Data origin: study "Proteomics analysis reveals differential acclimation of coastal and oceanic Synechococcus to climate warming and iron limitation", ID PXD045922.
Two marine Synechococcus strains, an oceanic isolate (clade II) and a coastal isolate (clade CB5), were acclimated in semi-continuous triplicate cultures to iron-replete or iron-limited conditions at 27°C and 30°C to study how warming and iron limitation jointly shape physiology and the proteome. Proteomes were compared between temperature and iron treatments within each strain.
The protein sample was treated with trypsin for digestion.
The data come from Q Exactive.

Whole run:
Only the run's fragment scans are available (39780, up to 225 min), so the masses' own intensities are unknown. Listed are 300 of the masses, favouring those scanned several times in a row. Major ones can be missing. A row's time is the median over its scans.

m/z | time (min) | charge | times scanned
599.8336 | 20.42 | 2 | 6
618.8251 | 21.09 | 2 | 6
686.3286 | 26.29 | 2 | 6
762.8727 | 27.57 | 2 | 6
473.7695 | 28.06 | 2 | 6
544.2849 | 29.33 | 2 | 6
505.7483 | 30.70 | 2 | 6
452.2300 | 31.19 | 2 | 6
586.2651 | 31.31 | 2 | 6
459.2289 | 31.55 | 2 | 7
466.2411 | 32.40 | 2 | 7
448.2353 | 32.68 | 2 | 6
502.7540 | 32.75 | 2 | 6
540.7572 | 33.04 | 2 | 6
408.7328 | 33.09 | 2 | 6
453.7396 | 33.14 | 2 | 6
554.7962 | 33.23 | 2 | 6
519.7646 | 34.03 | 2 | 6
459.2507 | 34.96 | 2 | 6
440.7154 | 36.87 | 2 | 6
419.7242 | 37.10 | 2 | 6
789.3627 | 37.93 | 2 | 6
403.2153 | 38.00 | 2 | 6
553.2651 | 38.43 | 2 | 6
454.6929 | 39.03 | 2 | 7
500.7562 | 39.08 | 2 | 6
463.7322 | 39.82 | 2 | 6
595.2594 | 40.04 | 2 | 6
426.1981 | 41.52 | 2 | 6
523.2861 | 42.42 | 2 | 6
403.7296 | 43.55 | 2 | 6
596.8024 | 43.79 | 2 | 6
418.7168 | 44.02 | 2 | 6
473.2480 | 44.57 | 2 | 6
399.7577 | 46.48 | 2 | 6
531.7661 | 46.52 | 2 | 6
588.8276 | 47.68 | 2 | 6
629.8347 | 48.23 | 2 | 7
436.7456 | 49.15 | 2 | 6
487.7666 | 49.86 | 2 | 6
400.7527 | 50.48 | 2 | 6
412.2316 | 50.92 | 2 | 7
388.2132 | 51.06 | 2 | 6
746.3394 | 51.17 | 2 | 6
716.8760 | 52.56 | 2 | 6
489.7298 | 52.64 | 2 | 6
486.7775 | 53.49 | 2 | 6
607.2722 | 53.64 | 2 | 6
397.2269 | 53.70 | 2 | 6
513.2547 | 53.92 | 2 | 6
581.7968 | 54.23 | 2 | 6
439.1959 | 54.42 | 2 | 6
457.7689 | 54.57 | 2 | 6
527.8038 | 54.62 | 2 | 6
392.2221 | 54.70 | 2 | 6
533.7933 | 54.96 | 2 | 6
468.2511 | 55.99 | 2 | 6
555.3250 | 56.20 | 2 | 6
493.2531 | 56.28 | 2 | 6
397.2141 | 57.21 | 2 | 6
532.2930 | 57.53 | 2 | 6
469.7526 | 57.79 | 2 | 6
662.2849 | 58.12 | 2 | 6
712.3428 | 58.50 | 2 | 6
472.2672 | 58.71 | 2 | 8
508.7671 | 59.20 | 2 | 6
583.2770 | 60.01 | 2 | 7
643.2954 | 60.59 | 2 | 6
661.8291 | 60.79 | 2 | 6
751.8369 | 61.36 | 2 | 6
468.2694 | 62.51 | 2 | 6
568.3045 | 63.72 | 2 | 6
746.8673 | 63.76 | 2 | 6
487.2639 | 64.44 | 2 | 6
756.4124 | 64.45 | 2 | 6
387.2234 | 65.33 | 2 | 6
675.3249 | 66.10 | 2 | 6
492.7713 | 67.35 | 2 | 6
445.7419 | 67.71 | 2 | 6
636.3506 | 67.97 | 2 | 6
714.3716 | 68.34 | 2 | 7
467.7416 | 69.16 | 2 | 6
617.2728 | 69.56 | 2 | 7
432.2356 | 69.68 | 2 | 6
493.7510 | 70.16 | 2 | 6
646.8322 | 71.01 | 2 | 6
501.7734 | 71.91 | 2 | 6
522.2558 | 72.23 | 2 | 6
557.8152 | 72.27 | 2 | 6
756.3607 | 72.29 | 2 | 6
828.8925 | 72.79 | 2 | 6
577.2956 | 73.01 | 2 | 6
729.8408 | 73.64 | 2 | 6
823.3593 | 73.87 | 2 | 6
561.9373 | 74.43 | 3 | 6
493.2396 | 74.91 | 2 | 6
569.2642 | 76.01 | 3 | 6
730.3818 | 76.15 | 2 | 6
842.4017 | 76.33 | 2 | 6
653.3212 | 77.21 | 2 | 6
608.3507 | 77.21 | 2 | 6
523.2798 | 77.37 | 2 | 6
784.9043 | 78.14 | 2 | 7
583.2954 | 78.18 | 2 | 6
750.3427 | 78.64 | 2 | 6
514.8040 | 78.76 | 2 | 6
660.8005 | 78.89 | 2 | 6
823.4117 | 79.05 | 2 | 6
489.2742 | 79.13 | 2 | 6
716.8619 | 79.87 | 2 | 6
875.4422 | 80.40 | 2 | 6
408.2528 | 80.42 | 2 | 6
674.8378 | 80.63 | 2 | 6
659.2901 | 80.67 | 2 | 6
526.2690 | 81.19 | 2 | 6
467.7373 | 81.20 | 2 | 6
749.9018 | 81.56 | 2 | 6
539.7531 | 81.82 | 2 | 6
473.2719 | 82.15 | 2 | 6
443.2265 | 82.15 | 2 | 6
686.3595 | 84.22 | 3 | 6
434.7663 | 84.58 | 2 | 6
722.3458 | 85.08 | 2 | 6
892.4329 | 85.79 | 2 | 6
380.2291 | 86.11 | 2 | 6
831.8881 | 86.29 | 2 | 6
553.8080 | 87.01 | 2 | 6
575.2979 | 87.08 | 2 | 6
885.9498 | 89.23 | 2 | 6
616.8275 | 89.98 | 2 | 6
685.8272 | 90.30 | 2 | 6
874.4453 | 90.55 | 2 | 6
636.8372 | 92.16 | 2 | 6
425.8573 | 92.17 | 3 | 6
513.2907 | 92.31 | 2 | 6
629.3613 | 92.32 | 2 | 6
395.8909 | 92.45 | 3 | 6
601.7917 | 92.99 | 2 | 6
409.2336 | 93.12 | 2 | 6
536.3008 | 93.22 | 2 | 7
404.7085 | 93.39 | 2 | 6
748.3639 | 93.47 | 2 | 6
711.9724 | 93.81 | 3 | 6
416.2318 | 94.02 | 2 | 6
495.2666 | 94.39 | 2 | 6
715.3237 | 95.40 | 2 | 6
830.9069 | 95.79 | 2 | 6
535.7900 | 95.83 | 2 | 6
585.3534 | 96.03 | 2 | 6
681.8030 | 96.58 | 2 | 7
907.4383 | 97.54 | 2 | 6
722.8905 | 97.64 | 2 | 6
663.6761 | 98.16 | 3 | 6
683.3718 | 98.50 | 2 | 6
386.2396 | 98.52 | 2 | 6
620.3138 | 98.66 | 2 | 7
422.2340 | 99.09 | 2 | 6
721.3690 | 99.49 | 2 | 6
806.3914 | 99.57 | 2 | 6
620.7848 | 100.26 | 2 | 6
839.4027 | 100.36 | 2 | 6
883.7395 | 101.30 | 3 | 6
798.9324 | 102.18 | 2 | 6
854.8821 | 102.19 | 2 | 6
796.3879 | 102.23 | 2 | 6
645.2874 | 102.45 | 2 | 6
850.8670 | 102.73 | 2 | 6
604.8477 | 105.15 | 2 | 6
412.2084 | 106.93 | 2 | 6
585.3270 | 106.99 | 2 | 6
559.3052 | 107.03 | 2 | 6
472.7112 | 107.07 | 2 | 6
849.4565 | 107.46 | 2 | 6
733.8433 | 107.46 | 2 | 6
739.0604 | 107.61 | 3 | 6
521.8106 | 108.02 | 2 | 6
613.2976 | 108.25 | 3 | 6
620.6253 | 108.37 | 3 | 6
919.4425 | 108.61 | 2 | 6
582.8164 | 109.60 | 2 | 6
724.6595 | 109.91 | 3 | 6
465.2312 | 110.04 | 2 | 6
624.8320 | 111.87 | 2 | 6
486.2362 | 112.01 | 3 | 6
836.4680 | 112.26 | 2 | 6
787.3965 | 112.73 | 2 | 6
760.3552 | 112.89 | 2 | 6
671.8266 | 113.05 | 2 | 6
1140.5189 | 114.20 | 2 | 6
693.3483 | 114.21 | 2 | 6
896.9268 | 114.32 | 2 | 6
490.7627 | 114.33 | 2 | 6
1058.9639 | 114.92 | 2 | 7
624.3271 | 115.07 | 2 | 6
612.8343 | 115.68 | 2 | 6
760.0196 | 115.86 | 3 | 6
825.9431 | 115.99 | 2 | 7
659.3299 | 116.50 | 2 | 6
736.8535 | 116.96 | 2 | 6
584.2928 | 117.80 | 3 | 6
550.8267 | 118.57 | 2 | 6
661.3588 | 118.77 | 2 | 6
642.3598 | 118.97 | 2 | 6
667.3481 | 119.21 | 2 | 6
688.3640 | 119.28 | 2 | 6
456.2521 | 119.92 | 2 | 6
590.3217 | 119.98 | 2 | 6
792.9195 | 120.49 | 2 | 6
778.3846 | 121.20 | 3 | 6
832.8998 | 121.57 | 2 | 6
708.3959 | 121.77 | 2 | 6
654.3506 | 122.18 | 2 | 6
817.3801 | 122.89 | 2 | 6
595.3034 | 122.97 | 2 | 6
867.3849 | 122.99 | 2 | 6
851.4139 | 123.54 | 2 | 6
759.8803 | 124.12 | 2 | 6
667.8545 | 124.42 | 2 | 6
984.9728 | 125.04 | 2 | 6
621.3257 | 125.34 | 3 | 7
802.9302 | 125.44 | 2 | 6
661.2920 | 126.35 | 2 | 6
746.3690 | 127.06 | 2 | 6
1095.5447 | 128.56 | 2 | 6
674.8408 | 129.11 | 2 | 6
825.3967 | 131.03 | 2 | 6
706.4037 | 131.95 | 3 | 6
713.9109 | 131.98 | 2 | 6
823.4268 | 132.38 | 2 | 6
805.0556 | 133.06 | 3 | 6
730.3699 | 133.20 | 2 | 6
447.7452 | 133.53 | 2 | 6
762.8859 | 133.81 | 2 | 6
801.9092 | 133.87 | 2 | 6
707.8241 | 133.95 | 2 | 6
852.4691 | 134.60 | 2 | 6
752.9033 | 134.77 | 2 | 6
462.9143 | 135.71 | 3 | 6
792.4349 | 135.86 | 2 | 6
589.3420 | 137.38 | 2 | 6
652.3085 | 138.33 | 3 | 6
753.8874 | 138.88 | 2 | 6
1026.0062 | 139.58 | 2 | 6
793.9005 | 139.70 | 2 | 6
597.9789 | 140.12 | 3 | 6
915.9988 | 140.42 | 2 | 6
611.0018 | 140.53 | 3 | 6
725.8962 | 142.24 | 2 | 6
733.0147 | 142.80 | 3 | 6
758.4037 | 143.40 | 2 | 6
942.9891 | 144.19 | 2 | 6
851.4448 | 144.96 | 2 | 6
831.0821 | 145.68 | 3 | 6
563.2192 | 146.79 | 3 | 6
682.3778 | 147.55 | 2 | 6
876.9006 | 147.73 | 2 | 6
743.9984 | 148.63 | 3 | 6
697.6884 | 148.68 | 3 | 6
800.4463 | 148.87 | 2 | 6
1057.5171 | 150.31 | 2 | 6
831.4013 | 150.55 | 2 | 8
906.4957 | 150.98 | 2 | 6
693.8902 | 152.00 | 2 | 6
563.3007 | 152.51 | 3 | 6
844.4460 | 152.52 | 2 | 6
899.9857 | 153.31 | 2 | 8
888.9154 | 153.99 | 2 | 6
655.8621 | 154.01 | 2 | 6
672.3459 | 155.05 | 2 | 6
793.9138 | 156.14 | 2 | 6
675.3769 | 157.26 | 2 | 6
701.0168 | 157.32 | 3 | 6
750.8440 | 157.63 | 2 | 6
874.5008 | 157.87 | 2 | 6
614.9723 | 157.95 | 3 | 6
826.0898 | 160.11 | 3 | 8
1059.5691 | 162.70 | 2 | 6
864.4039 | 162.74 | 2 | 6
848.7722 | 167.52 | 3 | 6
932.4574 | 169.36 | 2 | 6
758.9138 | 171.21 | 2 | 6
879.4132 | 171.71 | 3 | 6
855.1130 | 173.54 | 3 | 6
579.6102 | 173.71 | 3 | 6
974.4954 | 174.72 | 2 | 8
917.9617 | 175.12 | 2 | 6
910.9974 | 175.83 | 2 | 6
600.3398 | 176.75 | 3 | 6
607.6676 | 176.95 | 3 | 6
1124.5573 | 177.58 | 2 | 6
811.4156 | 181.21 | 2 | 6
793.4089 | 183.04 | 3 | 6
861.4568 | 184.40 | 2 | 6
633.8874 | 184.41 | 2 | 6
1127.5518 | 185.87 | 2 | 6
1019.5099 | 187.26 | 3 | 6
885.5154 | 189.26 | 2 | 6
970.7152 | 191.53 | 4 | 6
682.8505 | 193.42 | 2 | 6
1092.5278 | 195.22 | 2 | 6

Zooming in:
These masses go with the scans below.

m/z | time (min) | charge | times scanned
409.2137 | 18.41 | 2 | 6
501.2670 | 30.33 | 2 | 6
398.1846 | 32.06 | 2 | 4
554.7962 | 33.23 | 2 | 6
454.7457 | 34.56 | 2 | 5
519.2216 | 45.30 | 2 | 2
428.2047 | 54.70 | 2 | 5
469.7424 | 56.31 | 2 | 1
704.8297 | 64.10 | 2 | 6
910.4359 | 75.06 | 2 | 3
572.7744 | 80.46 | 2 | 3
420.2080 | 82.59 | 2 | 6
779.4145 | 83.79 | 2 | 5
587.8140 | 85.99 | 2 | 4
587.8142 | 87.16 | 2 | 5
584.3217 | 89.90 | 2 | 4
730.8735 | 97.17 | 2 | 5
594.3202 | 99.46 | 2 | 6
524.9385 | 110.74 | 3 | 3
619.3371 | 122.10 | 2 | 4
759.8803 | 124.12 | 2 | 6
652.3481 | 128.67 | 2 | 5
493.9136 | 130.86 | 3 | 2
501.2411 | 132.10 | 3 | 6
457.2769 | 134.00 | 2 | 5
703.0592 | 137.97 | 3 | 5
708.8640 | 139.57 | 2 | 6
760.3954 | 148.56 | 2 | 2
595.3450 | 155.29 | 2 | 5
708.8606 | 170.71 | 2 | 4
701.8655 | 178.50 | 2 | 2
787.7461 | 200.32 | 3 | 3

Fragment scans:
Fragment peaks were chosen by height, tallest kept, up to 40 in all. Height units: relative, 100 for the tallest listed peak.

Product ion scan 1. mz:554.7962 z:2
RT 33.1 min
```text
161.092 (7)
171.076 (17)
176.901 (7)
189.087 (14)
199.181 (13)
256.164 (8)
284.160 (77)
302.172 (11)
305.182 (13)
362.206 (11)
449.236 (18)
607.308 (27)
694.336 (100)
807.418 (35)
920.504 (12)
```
Leading candidate: STLISGTSGTGK 0.99
Explained peaks:
161.092: a2
171.076: b2-H2O
189.087: b2
284.160: b3-H2O
302.172: b3
305.182: y3
362.206: y4
449.236: y5
607.308: y7
694.336: y8
807.418: y9
920.504: y10

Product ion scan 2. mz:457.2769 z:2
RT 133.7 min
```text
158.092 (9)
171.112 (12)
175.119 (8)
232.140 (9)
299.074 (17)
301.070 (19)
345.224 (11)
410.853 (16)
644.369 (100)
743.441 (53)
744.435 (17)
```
Leading candidate: GLVGEILGR 0.99
Explained peaks:
158.092: y1-NH3
171.112: b2
175.119: y1
232.140: y2
345.224: y3
644.369: y6
743.441: y7

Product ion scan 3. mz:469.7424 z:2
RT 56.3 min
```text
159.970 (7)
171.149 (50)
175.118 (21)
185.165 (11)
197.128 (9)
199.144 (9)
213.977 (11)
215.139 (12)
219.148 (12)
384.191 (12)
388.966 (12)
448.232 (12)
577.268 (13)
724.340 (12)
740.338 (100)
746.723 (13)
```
Leading candidate: VVYEC[+57.0215]LR 0.99
Explained peaks:
171.149: a2
175.118: y1
199.144: b2
448.232: y3
577.268: y4
740.338: y5

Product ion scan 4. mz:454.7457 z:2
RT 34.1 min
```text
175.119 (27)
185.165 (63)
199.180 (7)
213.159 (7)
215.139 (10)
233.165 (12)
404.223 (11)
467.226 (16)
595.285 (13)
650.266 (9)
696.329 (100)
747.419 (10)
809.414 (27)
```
Leading candidate: VLTQYER 0.99
Explained peaks:
175.119: y1
185.165: a2
213.159: b2
215.139: int(LT)
467.226: y3
595.285: y4
696.329: y5
809.414: y6

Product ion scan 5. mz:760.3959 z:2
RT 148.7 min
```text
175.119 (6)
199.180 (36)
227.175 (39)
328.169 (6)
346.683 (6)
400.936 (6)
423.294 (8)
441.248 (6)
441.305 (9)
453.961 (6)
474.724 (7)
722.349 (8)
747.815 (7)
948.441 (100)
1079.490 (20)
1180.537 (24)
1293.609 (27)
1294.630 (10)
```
Leading candidate: LILTMPESMSIER 0.99
Explained peaks:
175.119: y1
199.180: a2
227.175: b2
423.294: b4-H2O
441.305: b4
474.724: y8^2+
722.349: y6
948.441: y8
1079.490: y9
1180.537: y10
1293.609: y11

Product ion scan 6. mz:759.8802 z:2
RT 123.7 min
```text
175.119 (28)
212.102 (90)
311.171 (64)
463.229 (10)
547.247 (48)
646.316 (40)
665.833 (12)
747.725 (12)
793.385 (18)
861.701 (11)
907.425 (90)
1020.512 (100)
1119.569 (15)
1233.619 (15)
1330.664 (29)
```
Leading candidate: STPNVINFVGAEDR 0.99
Explained peaks:
175.119: y1
212.102: int(PN)
311.171: int(PNV)
547.247: y5
646.316: y6
665.833: y12^2+
793.385: y7
907.425: y8
1020.512: y9
1119.569: y10
1233.619: y11
1330.664: y12

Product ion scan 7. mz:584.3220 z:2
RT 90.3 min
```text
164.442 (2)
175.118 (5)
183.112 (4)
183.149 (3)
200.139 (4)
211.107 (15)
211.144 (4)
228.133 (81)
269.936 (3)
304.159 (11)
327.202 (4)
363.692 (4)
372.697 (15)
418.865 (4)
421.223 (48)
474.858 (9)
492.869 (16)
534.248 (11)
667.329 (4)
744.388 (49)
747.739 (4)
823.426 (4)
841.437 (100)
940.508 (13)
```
Leading candidate: INVPPLTEER 0.99
Explained peaks:
175.118: y1
183.149: int(PL-CO)
200.139: a2
211.107: b2-NH3
211.144: int(PL)
228.133: b2
304.159: y2
327.202: b3
363.692: y6-H2O^2+
372.697: y6^2+
421.223: y7^2+
534.248: y4
667.329: int(PPLTEE)
744.388: y6
823.426: y7-H2O
841.437: y7
940.508: y8

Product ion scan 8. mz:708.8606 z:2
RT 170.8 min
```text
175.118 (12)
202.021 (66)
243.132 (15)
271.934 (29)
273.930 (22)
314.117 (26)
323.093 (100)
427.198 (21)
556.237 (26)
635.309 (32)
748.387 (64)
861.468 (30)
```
Leading candidate: [-17.0265]-QAMLEILSTNTGR 0.99
Explained peaks:
175.118: y1
243.132: int(LE)
314.117: b3
427.198: b4
556.237: b5
635.309: y6
748.387: y7
861.468: y8

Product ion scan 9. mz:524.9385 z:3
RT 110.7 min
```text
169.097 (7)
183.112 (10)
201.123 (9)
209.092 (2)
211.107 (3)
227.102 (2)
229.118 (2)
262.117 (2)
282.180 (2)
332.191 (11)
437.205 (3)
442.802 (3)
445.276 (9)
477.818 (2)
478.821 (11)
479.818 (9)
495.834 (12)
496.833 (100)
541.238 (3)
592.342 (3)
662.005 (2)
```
Leading candidate: EVEPALGNGNFLGQK 0.90
Explained peaks:
201.123: a2
211.107: b2-H2O
229.118: b2
332.191: y3
437.205: b4-H2O
445.276: y4
592.342: y5

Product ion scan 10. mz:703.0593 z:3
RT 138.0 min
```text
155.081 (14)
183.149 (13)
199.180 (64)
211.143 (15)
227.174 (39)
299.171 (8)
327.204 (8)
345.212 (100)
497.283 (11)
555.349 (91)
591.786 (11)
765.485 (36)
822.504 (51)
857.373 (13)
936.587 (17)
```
Leading candidate: IIETADNTAATAIGPIPLPTK 0.90
Explained peaks:
155.081: int(GP)
183.149: int(PI-CO)
199.180: a2
211.143: int(PI)
227.174: b2
327.204: y3-H2O
345.212: y3
555.349: y5
765.485: y7
822.504: y8

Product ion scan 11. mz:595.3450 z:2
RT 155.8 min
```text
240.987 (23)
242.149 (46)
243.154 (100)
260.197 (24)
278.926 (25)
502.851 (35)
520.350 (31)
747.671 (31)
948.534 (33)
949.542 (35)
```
Leading candidate: IQADEILFLK 0.80
Explained peaks:
242.149: b2
260.197: y2
520.350: y4
948.534: y8
949.542: y8 M+1

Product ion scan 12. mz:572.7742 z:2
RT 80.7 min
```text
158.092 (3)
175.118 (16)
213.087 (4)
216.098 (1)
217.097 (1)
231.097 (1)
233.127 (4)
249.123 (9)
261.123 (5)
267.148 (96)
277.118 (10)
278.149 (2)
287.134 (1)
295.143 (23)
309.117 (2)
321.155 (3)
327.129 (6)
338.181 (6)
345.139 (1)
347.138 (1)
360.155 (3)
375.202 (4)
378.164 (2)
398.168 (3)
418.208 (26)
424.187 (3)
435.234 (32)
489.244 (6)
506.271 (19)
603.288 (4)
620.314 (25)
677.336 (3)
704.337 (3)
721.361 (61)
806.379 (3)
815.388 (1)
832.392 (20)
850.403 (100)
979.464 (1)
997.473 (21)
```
Leading candidate: FFETNAPYR 0.99
Explained peaks:
158.092: y1-NH3
175.118: y1
213.087: int(ET-H2O)
216.098: int(TN)
231.097: int(ET)
233.127: int(PY-CO)
249.123: int(FE-CO)
261.123: int(PY)
267.148: a2
277.118: int(FE)
287.134: int(TNA)
295.143: b2
321.155: y2-NH3
327.129: int(ETN-H2O)
338.181: y2
345.139: int(ETN)
360.155: int(FET-H2O)
378.164: int(FET)
418.208: y3-NH3
424.187: b3
435.234: y3
489.244: y4-NH3
506.271: y4
603.288: y5-NH3
620.314: y5
704.337: y6-NH3
721.361: y6
832.392: y7-H2O
850.403: y7
979.464: y8-H2O
997.473: y8

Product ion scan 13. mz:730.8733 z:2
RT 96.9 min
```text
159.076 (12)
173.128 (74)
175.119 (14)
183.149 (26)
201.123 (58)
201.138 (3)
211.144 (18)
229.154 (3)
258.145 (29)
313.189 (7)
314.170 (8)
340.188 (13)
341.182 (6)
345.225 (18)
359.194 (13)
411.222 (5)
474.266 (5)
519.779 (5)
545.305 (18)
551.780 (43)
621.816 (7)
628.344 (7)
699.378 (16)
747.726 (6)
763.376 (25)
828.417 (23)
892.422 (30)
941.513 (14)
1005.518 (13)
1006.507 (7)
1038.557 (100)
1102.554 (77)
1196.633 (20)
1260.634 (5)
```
Leading candidate: SLGTPLEAM[+15.9949]AEAVR 0.99
Explained peaks:
159.076: int(GT)
173.128: a2
175.119: y1
183.149: int(PL-CO)
201.123: b2
211.144: int(PL)
258.145: b3
314.170: int(LEA)
340.188: int(PLE)
341.182: b4-H2O
345.225: y3
359.194: b4
411.222: int(PLEA)
474.266: y4
519.779: y10-CH4SO^2+
545.305: y5
551.780: y10^2+
621.816: y12-H2O^2+
628.344: y6-CH4SO
699.378: y7-CH4SO
763.376: y7
828.417: y8-CH4SO
892.422: y8
1005.518: y9
1038.557: y10-CH4SO
1102.554: y10
1196.633: y12-CH4SO
1260.634: y12

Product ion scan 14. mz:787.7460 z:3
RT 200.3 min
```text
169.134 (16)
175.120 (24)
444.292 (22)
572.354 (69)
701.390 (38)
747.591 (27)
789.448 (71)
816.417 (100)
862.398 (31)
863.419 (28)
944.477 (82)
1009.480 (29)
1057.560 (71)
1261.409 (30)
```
Leading candidate: LPNFFENFPVVLQDEQGIVR 0.90
Explained peaks:
175.120: y1
444.292: y4
572.354: y5
701.390: y6
816.417: y7
862.398: b7
944.477: y8
1009.480: b8
1057.560: y9

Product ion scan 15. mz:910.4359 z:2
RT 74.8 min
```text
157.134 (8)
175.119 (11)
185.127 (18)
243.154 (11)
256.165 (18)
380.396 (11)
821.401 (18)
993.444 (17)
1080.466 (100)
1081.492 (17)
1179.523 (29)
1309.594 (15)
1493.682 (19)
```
Leading candidate: ALAAGQEVSGDTSTLEDR 0.90
Explained peaks:
157.134: a2
175.119: y1
185.127: b2
256.165: b3
821.401: y7
993.444: y9
1080.466: y10
1493.682: y14

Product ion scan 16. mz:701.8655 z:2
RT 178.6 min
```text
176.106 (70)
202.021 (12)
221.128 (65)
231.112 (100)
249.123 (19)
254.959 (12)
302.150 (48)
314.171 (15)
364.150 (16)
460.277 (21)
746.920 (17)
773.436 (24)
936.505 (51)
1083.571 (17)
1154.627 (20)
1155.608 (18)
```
Leading candidate: FTAFYEALLEAK 0.90
Explained peaks:
221.128: a2
231.112: b2-H2O
249.123: b2
302.150: b3-H2O
314.171: int(EAL)
364.150: int(YEA)
460.277: y4
773.436: y7
936.505: y8
1083.571: y9

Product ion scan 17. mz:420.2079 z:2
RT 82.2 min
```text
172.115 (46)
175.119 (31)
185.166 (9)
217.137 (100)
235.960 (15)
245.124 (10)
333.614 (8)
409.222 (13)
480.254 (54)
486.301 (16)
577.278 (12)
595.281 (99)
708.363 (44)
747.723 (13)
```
Leading candidate: MLDAFSR 0.99
Explained peaks:
175.119: y1
217.137: a2
245.124: y2-NH3
409.222: y3
480.254: y4
577.278: y5-H2O
595.281: y5
708.363: y6

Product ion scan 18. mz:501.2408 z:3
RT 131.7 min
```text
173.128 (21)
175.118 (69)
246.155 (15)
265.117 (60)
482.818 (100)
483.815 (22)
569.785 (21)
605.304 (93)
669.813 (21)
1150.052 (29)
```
Leading candidate: YEAAALLNAC[+57.0215]LDR plus a sodium ion in place of a proton (+21.982 Da), site not determined 0.35
Explained peaks:
175.118: y1
265.117: a2
569.785: y10^2+
605.304: y11^2+
669.813: y12^2+

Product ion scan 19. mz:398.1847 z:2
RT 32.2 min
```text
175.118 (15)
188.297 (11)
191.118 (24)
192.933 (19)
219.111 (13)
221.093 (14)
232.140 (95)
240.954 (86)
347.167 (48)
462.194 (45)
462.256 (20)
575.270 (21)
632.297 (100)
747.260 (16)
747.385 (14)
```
Leading candidate: YGLDDGR 0.99
Explained peaks:
175.118: y1
221.093: b2
232.140: y2
347.167: y3
462.194: y4
575.270: y5
632.297: y6

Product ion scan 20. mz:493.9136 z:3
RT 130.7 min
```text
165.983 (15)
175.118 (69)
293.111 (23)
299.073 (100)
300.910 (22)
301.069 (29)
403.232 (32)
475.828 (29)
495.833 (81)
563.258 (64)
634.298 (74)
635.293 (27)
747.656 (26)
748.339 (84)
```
Leading candidate: YEAAALLNAC[+57.0215]LDR 0.99
Explained peaks:
175.118: y1
293.111: b2
403.232: y3
563.258: y4
634.298: y5
748.339: y6

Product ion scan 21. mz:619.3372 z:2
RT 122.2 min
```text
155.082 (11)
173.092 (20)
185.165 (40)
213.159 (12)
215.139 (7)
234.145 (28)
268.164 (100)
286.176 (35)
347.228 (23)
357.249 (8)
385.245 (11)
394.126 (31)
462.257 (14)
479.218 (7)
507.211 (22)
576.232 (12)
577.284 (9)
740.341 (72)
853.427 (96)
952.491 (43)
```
Leading candidate: ATLVIYDDLSK 0.99
Explained peaks:
155.082: b2-H2O
173.092: b2
185.165: int(LV-CO)
213.159: int(LV)
215.139: int(TL)
234.145: y2
268.164: b3-H2O
286.176: b3
347.228: y3
357.249: a4
385.245: b4
394.126: int(YDD)
462.257: y4
507.211: int(IYDD)
577.284: y5
740.341: y6
853.427: y7
952.491: y8

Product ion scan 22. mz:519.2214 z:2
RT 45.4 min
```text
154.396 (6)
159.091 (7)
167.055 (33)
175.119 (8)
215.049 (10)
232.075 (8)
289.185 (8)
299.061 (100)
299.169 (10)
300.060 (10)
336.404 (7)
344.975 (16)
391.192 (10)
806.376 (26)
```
Leading candidate: AC[+57.0215]DWTDAAK 0.60
Explained peaks:
159.091: imm(W)
232.075: b2
289.185: y3
806.376: y7

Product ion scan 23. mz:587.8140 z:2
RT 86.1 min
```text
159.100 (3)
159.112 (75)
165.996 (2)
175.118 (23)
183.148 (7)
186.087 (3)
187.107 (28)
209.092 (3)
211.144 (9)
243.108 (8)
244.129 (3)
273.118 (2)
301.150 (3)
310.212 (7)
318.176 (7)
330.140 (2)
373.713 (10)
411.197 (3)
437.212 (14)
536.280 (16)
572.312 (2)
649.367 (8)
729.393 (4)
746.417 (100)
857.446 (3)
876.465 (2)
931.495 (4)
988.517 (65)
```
Leading candidate: SVGGQPLVFDR 0.50; alternatively SVGGQPIVFDR 0.50
The sequence fits with Ile and with Leu.
Explained peaks (top candidate):
159.112: a2
175.118: y1
183.148: int(PL-CO)
186.087: int(GQ)
187.107: b2
211.144: int(PL)
243.108: int(GGQ)
244.129: b3
273.118: y2-NH3
301.150: b4
310.212: int(PLV)
373.713: y6^2+
411.197: b5-H2O
437.212: y3
536.280: y4
649.367: y5
729.393: y6-NH3
746.417: y6
857.446: y7-NH3
931.495: y8
988.517: y9

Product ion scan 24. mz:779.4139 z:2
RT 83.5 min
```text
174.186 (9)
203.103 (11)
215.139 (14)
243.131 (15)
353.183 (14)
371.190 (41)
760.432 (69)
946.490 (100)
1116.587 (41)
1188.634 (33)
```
Leading candidate: LEQAGLGEGGGITTVR 0.90
Explained peaks:
203.103: int(TT)
215.139: a2
243.131: b2
353.183: b3-H2O
371.190: b3
760.432: y8
946.490: y10
1116.587: y12

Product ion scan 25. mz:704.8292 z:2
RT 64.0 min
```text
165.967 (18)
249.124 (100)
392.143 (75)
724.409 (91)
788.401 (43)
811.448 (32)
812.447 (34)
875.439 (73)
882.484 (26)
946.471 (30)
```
Leading candidate: FEDAASPLM[+15.9949]QQR 0.90
Explained peaks:
249.124: a2
392.143: b3
724.409: y6-CH4SO
788.401: y6
811.448: y7-CH4SO
875.439: y7
882.484: y8-CH4SO
946.471: y8

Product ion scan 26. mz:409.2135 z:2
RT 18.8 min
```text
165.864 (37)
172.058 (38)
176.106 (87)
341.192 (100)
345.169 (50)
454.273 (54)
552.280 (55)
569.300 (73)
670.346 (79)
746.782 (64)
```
Leading candidate: FTDLHGK 0.99
Explained peaks:
341.192: y3
454.273: y4
552.280: y5-NH3
569.300: y5
670.346: y6

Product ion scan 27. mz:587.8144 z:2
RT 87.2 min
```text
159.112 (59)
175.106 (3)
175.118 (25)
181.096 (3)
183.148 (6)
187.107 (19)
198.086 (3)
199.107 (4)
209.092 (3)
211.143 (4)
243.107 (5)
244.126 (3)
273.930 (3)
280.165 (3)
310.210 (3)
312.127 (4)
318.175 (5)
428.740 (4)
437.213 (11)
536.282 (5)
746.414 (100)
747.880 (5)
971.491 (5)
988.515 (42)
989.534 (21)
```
Leading candidate: SVGGQPLVFDR 0.50; alternatively SVGGQPIVFDR 0.50
The sequence fits with Ile and with Leu.
Explained peaks (top candidate):
159.112: a2
175.118: y1
183.148: int(PL-CO)
187.107: b2
211.143: int(PL)
243.107: int(GGQ)
244.126: b3
310.210: int(PLV)
428.740: y7-H2O^2+
437.213: y3
536.282: y4
746.414: y6
971.491: y9-NH3
988.515: y9

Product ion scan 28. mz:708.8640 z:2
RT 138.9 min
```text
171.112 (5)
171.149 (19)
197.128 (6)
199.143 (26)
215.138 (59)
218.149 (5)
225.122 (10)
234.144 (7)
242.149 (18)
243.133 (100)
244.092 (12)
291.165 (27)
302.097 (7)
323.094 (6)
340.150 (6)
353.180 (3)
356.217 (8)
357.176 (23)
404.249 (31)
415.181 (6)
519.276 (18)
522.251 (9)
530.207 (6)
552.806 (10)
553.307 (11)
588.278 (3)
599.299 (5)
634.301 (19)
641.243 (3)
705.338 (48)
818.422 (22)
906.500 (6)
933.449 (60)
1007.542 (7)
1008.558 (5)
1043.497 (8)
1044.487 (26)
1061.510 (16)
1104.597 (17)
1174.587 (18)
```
Leading candidate: LEIQDIADDIGSK 0.99
Explained peaks:
171.112: int(IG)
215.138: a2
225.122: b2-H2O
234.144: y2
242.149: int(IQ)
243.133: b2
244.092: int(QD)
291.165: y3
302.097: int(ADD)
356.217: b3
357.176: int(IQD)
404.249: y4
415.181: int(DIAD)
519.276: y5
522.251: y10-H2O^2+
599.299: b5
634.301: y6
705.338: y7
818.422: y8
933.449: y9
1043.497: y10-H2O
1044.487: y10-NH3
1061.510: y10
1174.587: y11

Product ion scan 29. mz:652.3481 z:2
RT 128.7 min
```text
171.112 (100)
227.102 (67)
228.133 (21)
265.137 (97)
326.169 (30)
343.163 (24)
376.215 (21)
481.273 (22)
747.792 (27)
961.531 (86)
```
Leading candidate: GLGDPEVFLTQK 0.90
Explained peaks:
171.112: b2
227.102: int(PE)
228.133: b3
326.169: int(PEV)
343.163: b4
376.215: y3
481.273: y8^2+
961.531: y8

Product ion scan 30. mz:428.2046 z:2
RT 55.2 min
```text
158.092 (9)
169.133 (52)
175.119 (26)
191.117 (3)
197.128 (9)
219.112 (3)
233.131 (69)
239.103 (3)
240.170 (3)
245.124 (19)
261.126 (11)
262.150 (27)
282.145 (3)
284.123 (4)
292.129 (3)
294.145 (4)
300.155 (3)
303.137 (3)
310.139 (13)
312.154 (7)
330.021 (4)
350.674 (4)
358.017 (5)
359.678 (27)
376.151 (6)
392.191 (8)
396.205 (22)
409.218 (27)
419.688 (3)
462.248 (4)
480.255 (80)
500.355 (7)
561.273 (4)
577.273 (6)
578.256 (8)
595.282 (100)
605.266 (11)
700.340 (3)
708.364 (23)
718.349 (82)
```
Compared with scan 17, the neutral mass is about 15.99 Da heavier. Shared peaks include scan 17's y1, y3, y4, y5 and y6.
Leading candidate: M[+15.9949]LDAFSR 0.99
Explained peaks:
158.092: y1-NH3
175.119: y1
191.117: int(AF-CO)
197.128: b2-CH4SO
219.112: int(AF)
233.131: a2
245.124: y2-NH3
261.126: b2
262.150: y2
300.155: int(LDA)
312.154: b3-CH4SO
376.151: b3
392.191: y3-NH3
396.205: precursor-CH4SO^2+
409.218: y3
419.688: precursor-NH3^2+
462.248: y4-H2O
480.255: y4
577.273: y5-H2O
578.256: y5-NH3
595.282: y5
708.364: y6

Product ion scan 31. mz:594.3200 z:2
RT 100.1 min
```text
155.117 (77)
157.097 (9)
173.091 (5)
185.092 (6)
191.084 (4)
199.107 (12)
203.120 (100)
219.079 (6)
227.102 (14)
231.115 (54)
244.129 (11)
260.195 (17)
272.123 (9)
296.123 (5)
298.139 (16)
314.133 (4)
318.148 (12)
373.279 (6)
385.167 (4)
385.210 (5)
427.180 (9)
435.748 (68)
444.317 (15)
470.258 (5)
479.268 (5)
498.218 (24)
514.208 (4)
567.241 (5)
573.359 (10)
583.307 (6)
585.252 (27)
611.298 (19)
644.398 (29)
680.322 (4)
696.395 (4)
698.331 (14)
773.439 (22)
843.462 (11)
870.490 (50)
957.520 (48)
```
Leading candidate: VMSPEAEAILK 0.99
Explained peaks:
157.097: int(SP-CO)
185.092: int(SP)
191.084: int(MS-CO)
199.107: int(PE-CO)
203.120: a2
219.079: int(MS)
227.102: int(PE)
231.115: b2
260.195: y2
272.123: int(AEA)
296.123: int(SPE-H2O)
298.139: int(PEA)
314.133: int(SPE)
318.148: b3
373.279: y3
427.180: int(PEAE)
435.748: y8^2+
444.317: y4
470.258: y9-H2O^2+
479.268: y9^2+
498.218: int(PEAEA)
573.359: y5
611.298: int(PEAEAI)
644.398: y6
773.439: y7
870.490: y8
957.520: y9

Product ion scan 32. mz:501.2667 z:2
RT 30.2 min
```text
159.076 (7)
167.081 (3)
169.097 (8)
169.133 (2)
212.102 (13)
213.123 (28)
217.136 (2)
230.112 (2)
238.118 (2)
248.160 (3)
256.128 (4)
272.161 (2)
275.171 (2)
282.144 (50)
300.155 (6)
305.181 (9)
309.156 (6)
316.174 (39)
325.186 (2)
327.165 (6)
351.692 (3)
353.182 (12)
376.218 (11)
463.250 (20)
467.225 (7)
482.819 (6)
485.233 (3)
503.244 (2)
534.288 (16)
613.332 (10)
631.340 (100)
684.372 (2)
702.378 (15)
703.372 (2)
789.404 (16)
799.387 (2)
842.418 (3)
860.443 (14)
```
Leading candidate: [+42.0106]-VASAPASAGTK 0.99
Explained peaks:
159.076: int(AS)
169.097: int(AP)
212.102: int(ASA-H2O)
213.123: b2
230.112: int(ASA)
238.118: int(SAP-H2O)
248.160: y2
256.128: int(SAP)
272.161: a3
282.144: b3-H2O
300.155: b3
305.181: y3
316.174: y7^2+
327.165: int(ASAP)
351.692: y8^2+
353.182: b4-H2O
376.218: y4
463.250: y5
485.233: int(PASAGT)
534.288: y6
613.332: y7-H2O
631.340: y7
684.372: y8-H2O
702.378: y8
789.404: y9
860.443: y10

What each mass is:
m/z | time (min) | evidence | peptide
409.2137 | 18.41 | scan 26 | FTDLHGK
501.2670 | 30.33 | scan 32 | [+42.0106]-VASAPASAGTK
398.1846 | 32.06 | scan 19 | YGLDDGR
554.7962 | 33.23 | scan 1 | STLISGTSGTGK
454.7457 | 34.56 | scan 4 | VLTQYER
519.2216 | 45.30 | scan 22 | AC[+57.0215]DWTDAAK (uncertain)
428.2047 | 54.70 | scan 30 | M[+15.9949]LDAFSR
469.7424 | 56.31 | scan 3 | VVYEC[+57.0215]LR
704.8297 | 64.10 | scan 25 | FEDAASPLM[+15.9949]QQR
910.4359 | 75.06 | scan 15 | ALAAGQEVSGDTSTLEDR
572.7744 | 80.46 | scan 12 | FFETNAPYR
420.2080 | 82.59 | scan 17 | MLDAFSR
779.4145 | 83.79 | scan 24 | LEQAGLGEGGGITTVR
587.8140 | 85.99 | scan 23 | SVGGQPLVFDR (I or L uncertain)
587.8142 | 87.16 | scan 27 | SVGGQPLVFDR (I or L uncertain)
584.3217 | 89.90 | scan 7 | INVPPLTEER
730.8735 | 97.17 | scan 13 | SLGTPLEAM[+15.9949]AEAVR
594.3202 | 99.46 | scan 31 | VMSPEAEAILK
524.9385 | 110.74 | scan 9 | EVEPALGNGNFLGQK
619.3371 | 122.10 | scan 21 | ATLVIYDDLSK
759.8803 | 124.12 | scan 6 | STPNVINFVGAEDR
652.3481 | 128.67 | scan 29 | GLGDPEVFLTQK
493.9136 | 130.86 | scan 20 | YEAAALLNAC[+57.0215]LDR
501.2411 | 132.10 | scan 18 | YEAAALLNAC[+57.0215]LDR with a sodium ion in place of a proton (+21.982 Da); the site is not settled (only a guess)
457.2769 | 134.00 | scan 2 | GLVGEILGR
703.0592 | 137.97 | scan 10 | IIETADNTAATAIGPIPLPTK
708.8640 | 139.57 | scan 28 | LEIQDIADDIGSK
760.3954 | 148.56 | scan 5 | LILTMPESMSIER
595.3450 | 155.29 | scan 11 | IQADEILFLK (uncertain)
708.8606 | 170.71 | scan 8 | [-17.0265]-QAMLEILSTNTGR
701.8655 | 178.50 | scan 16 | FTAFYEALLEAK
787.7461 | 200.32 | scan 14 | LPNFFENFPVVLQDEQGIVR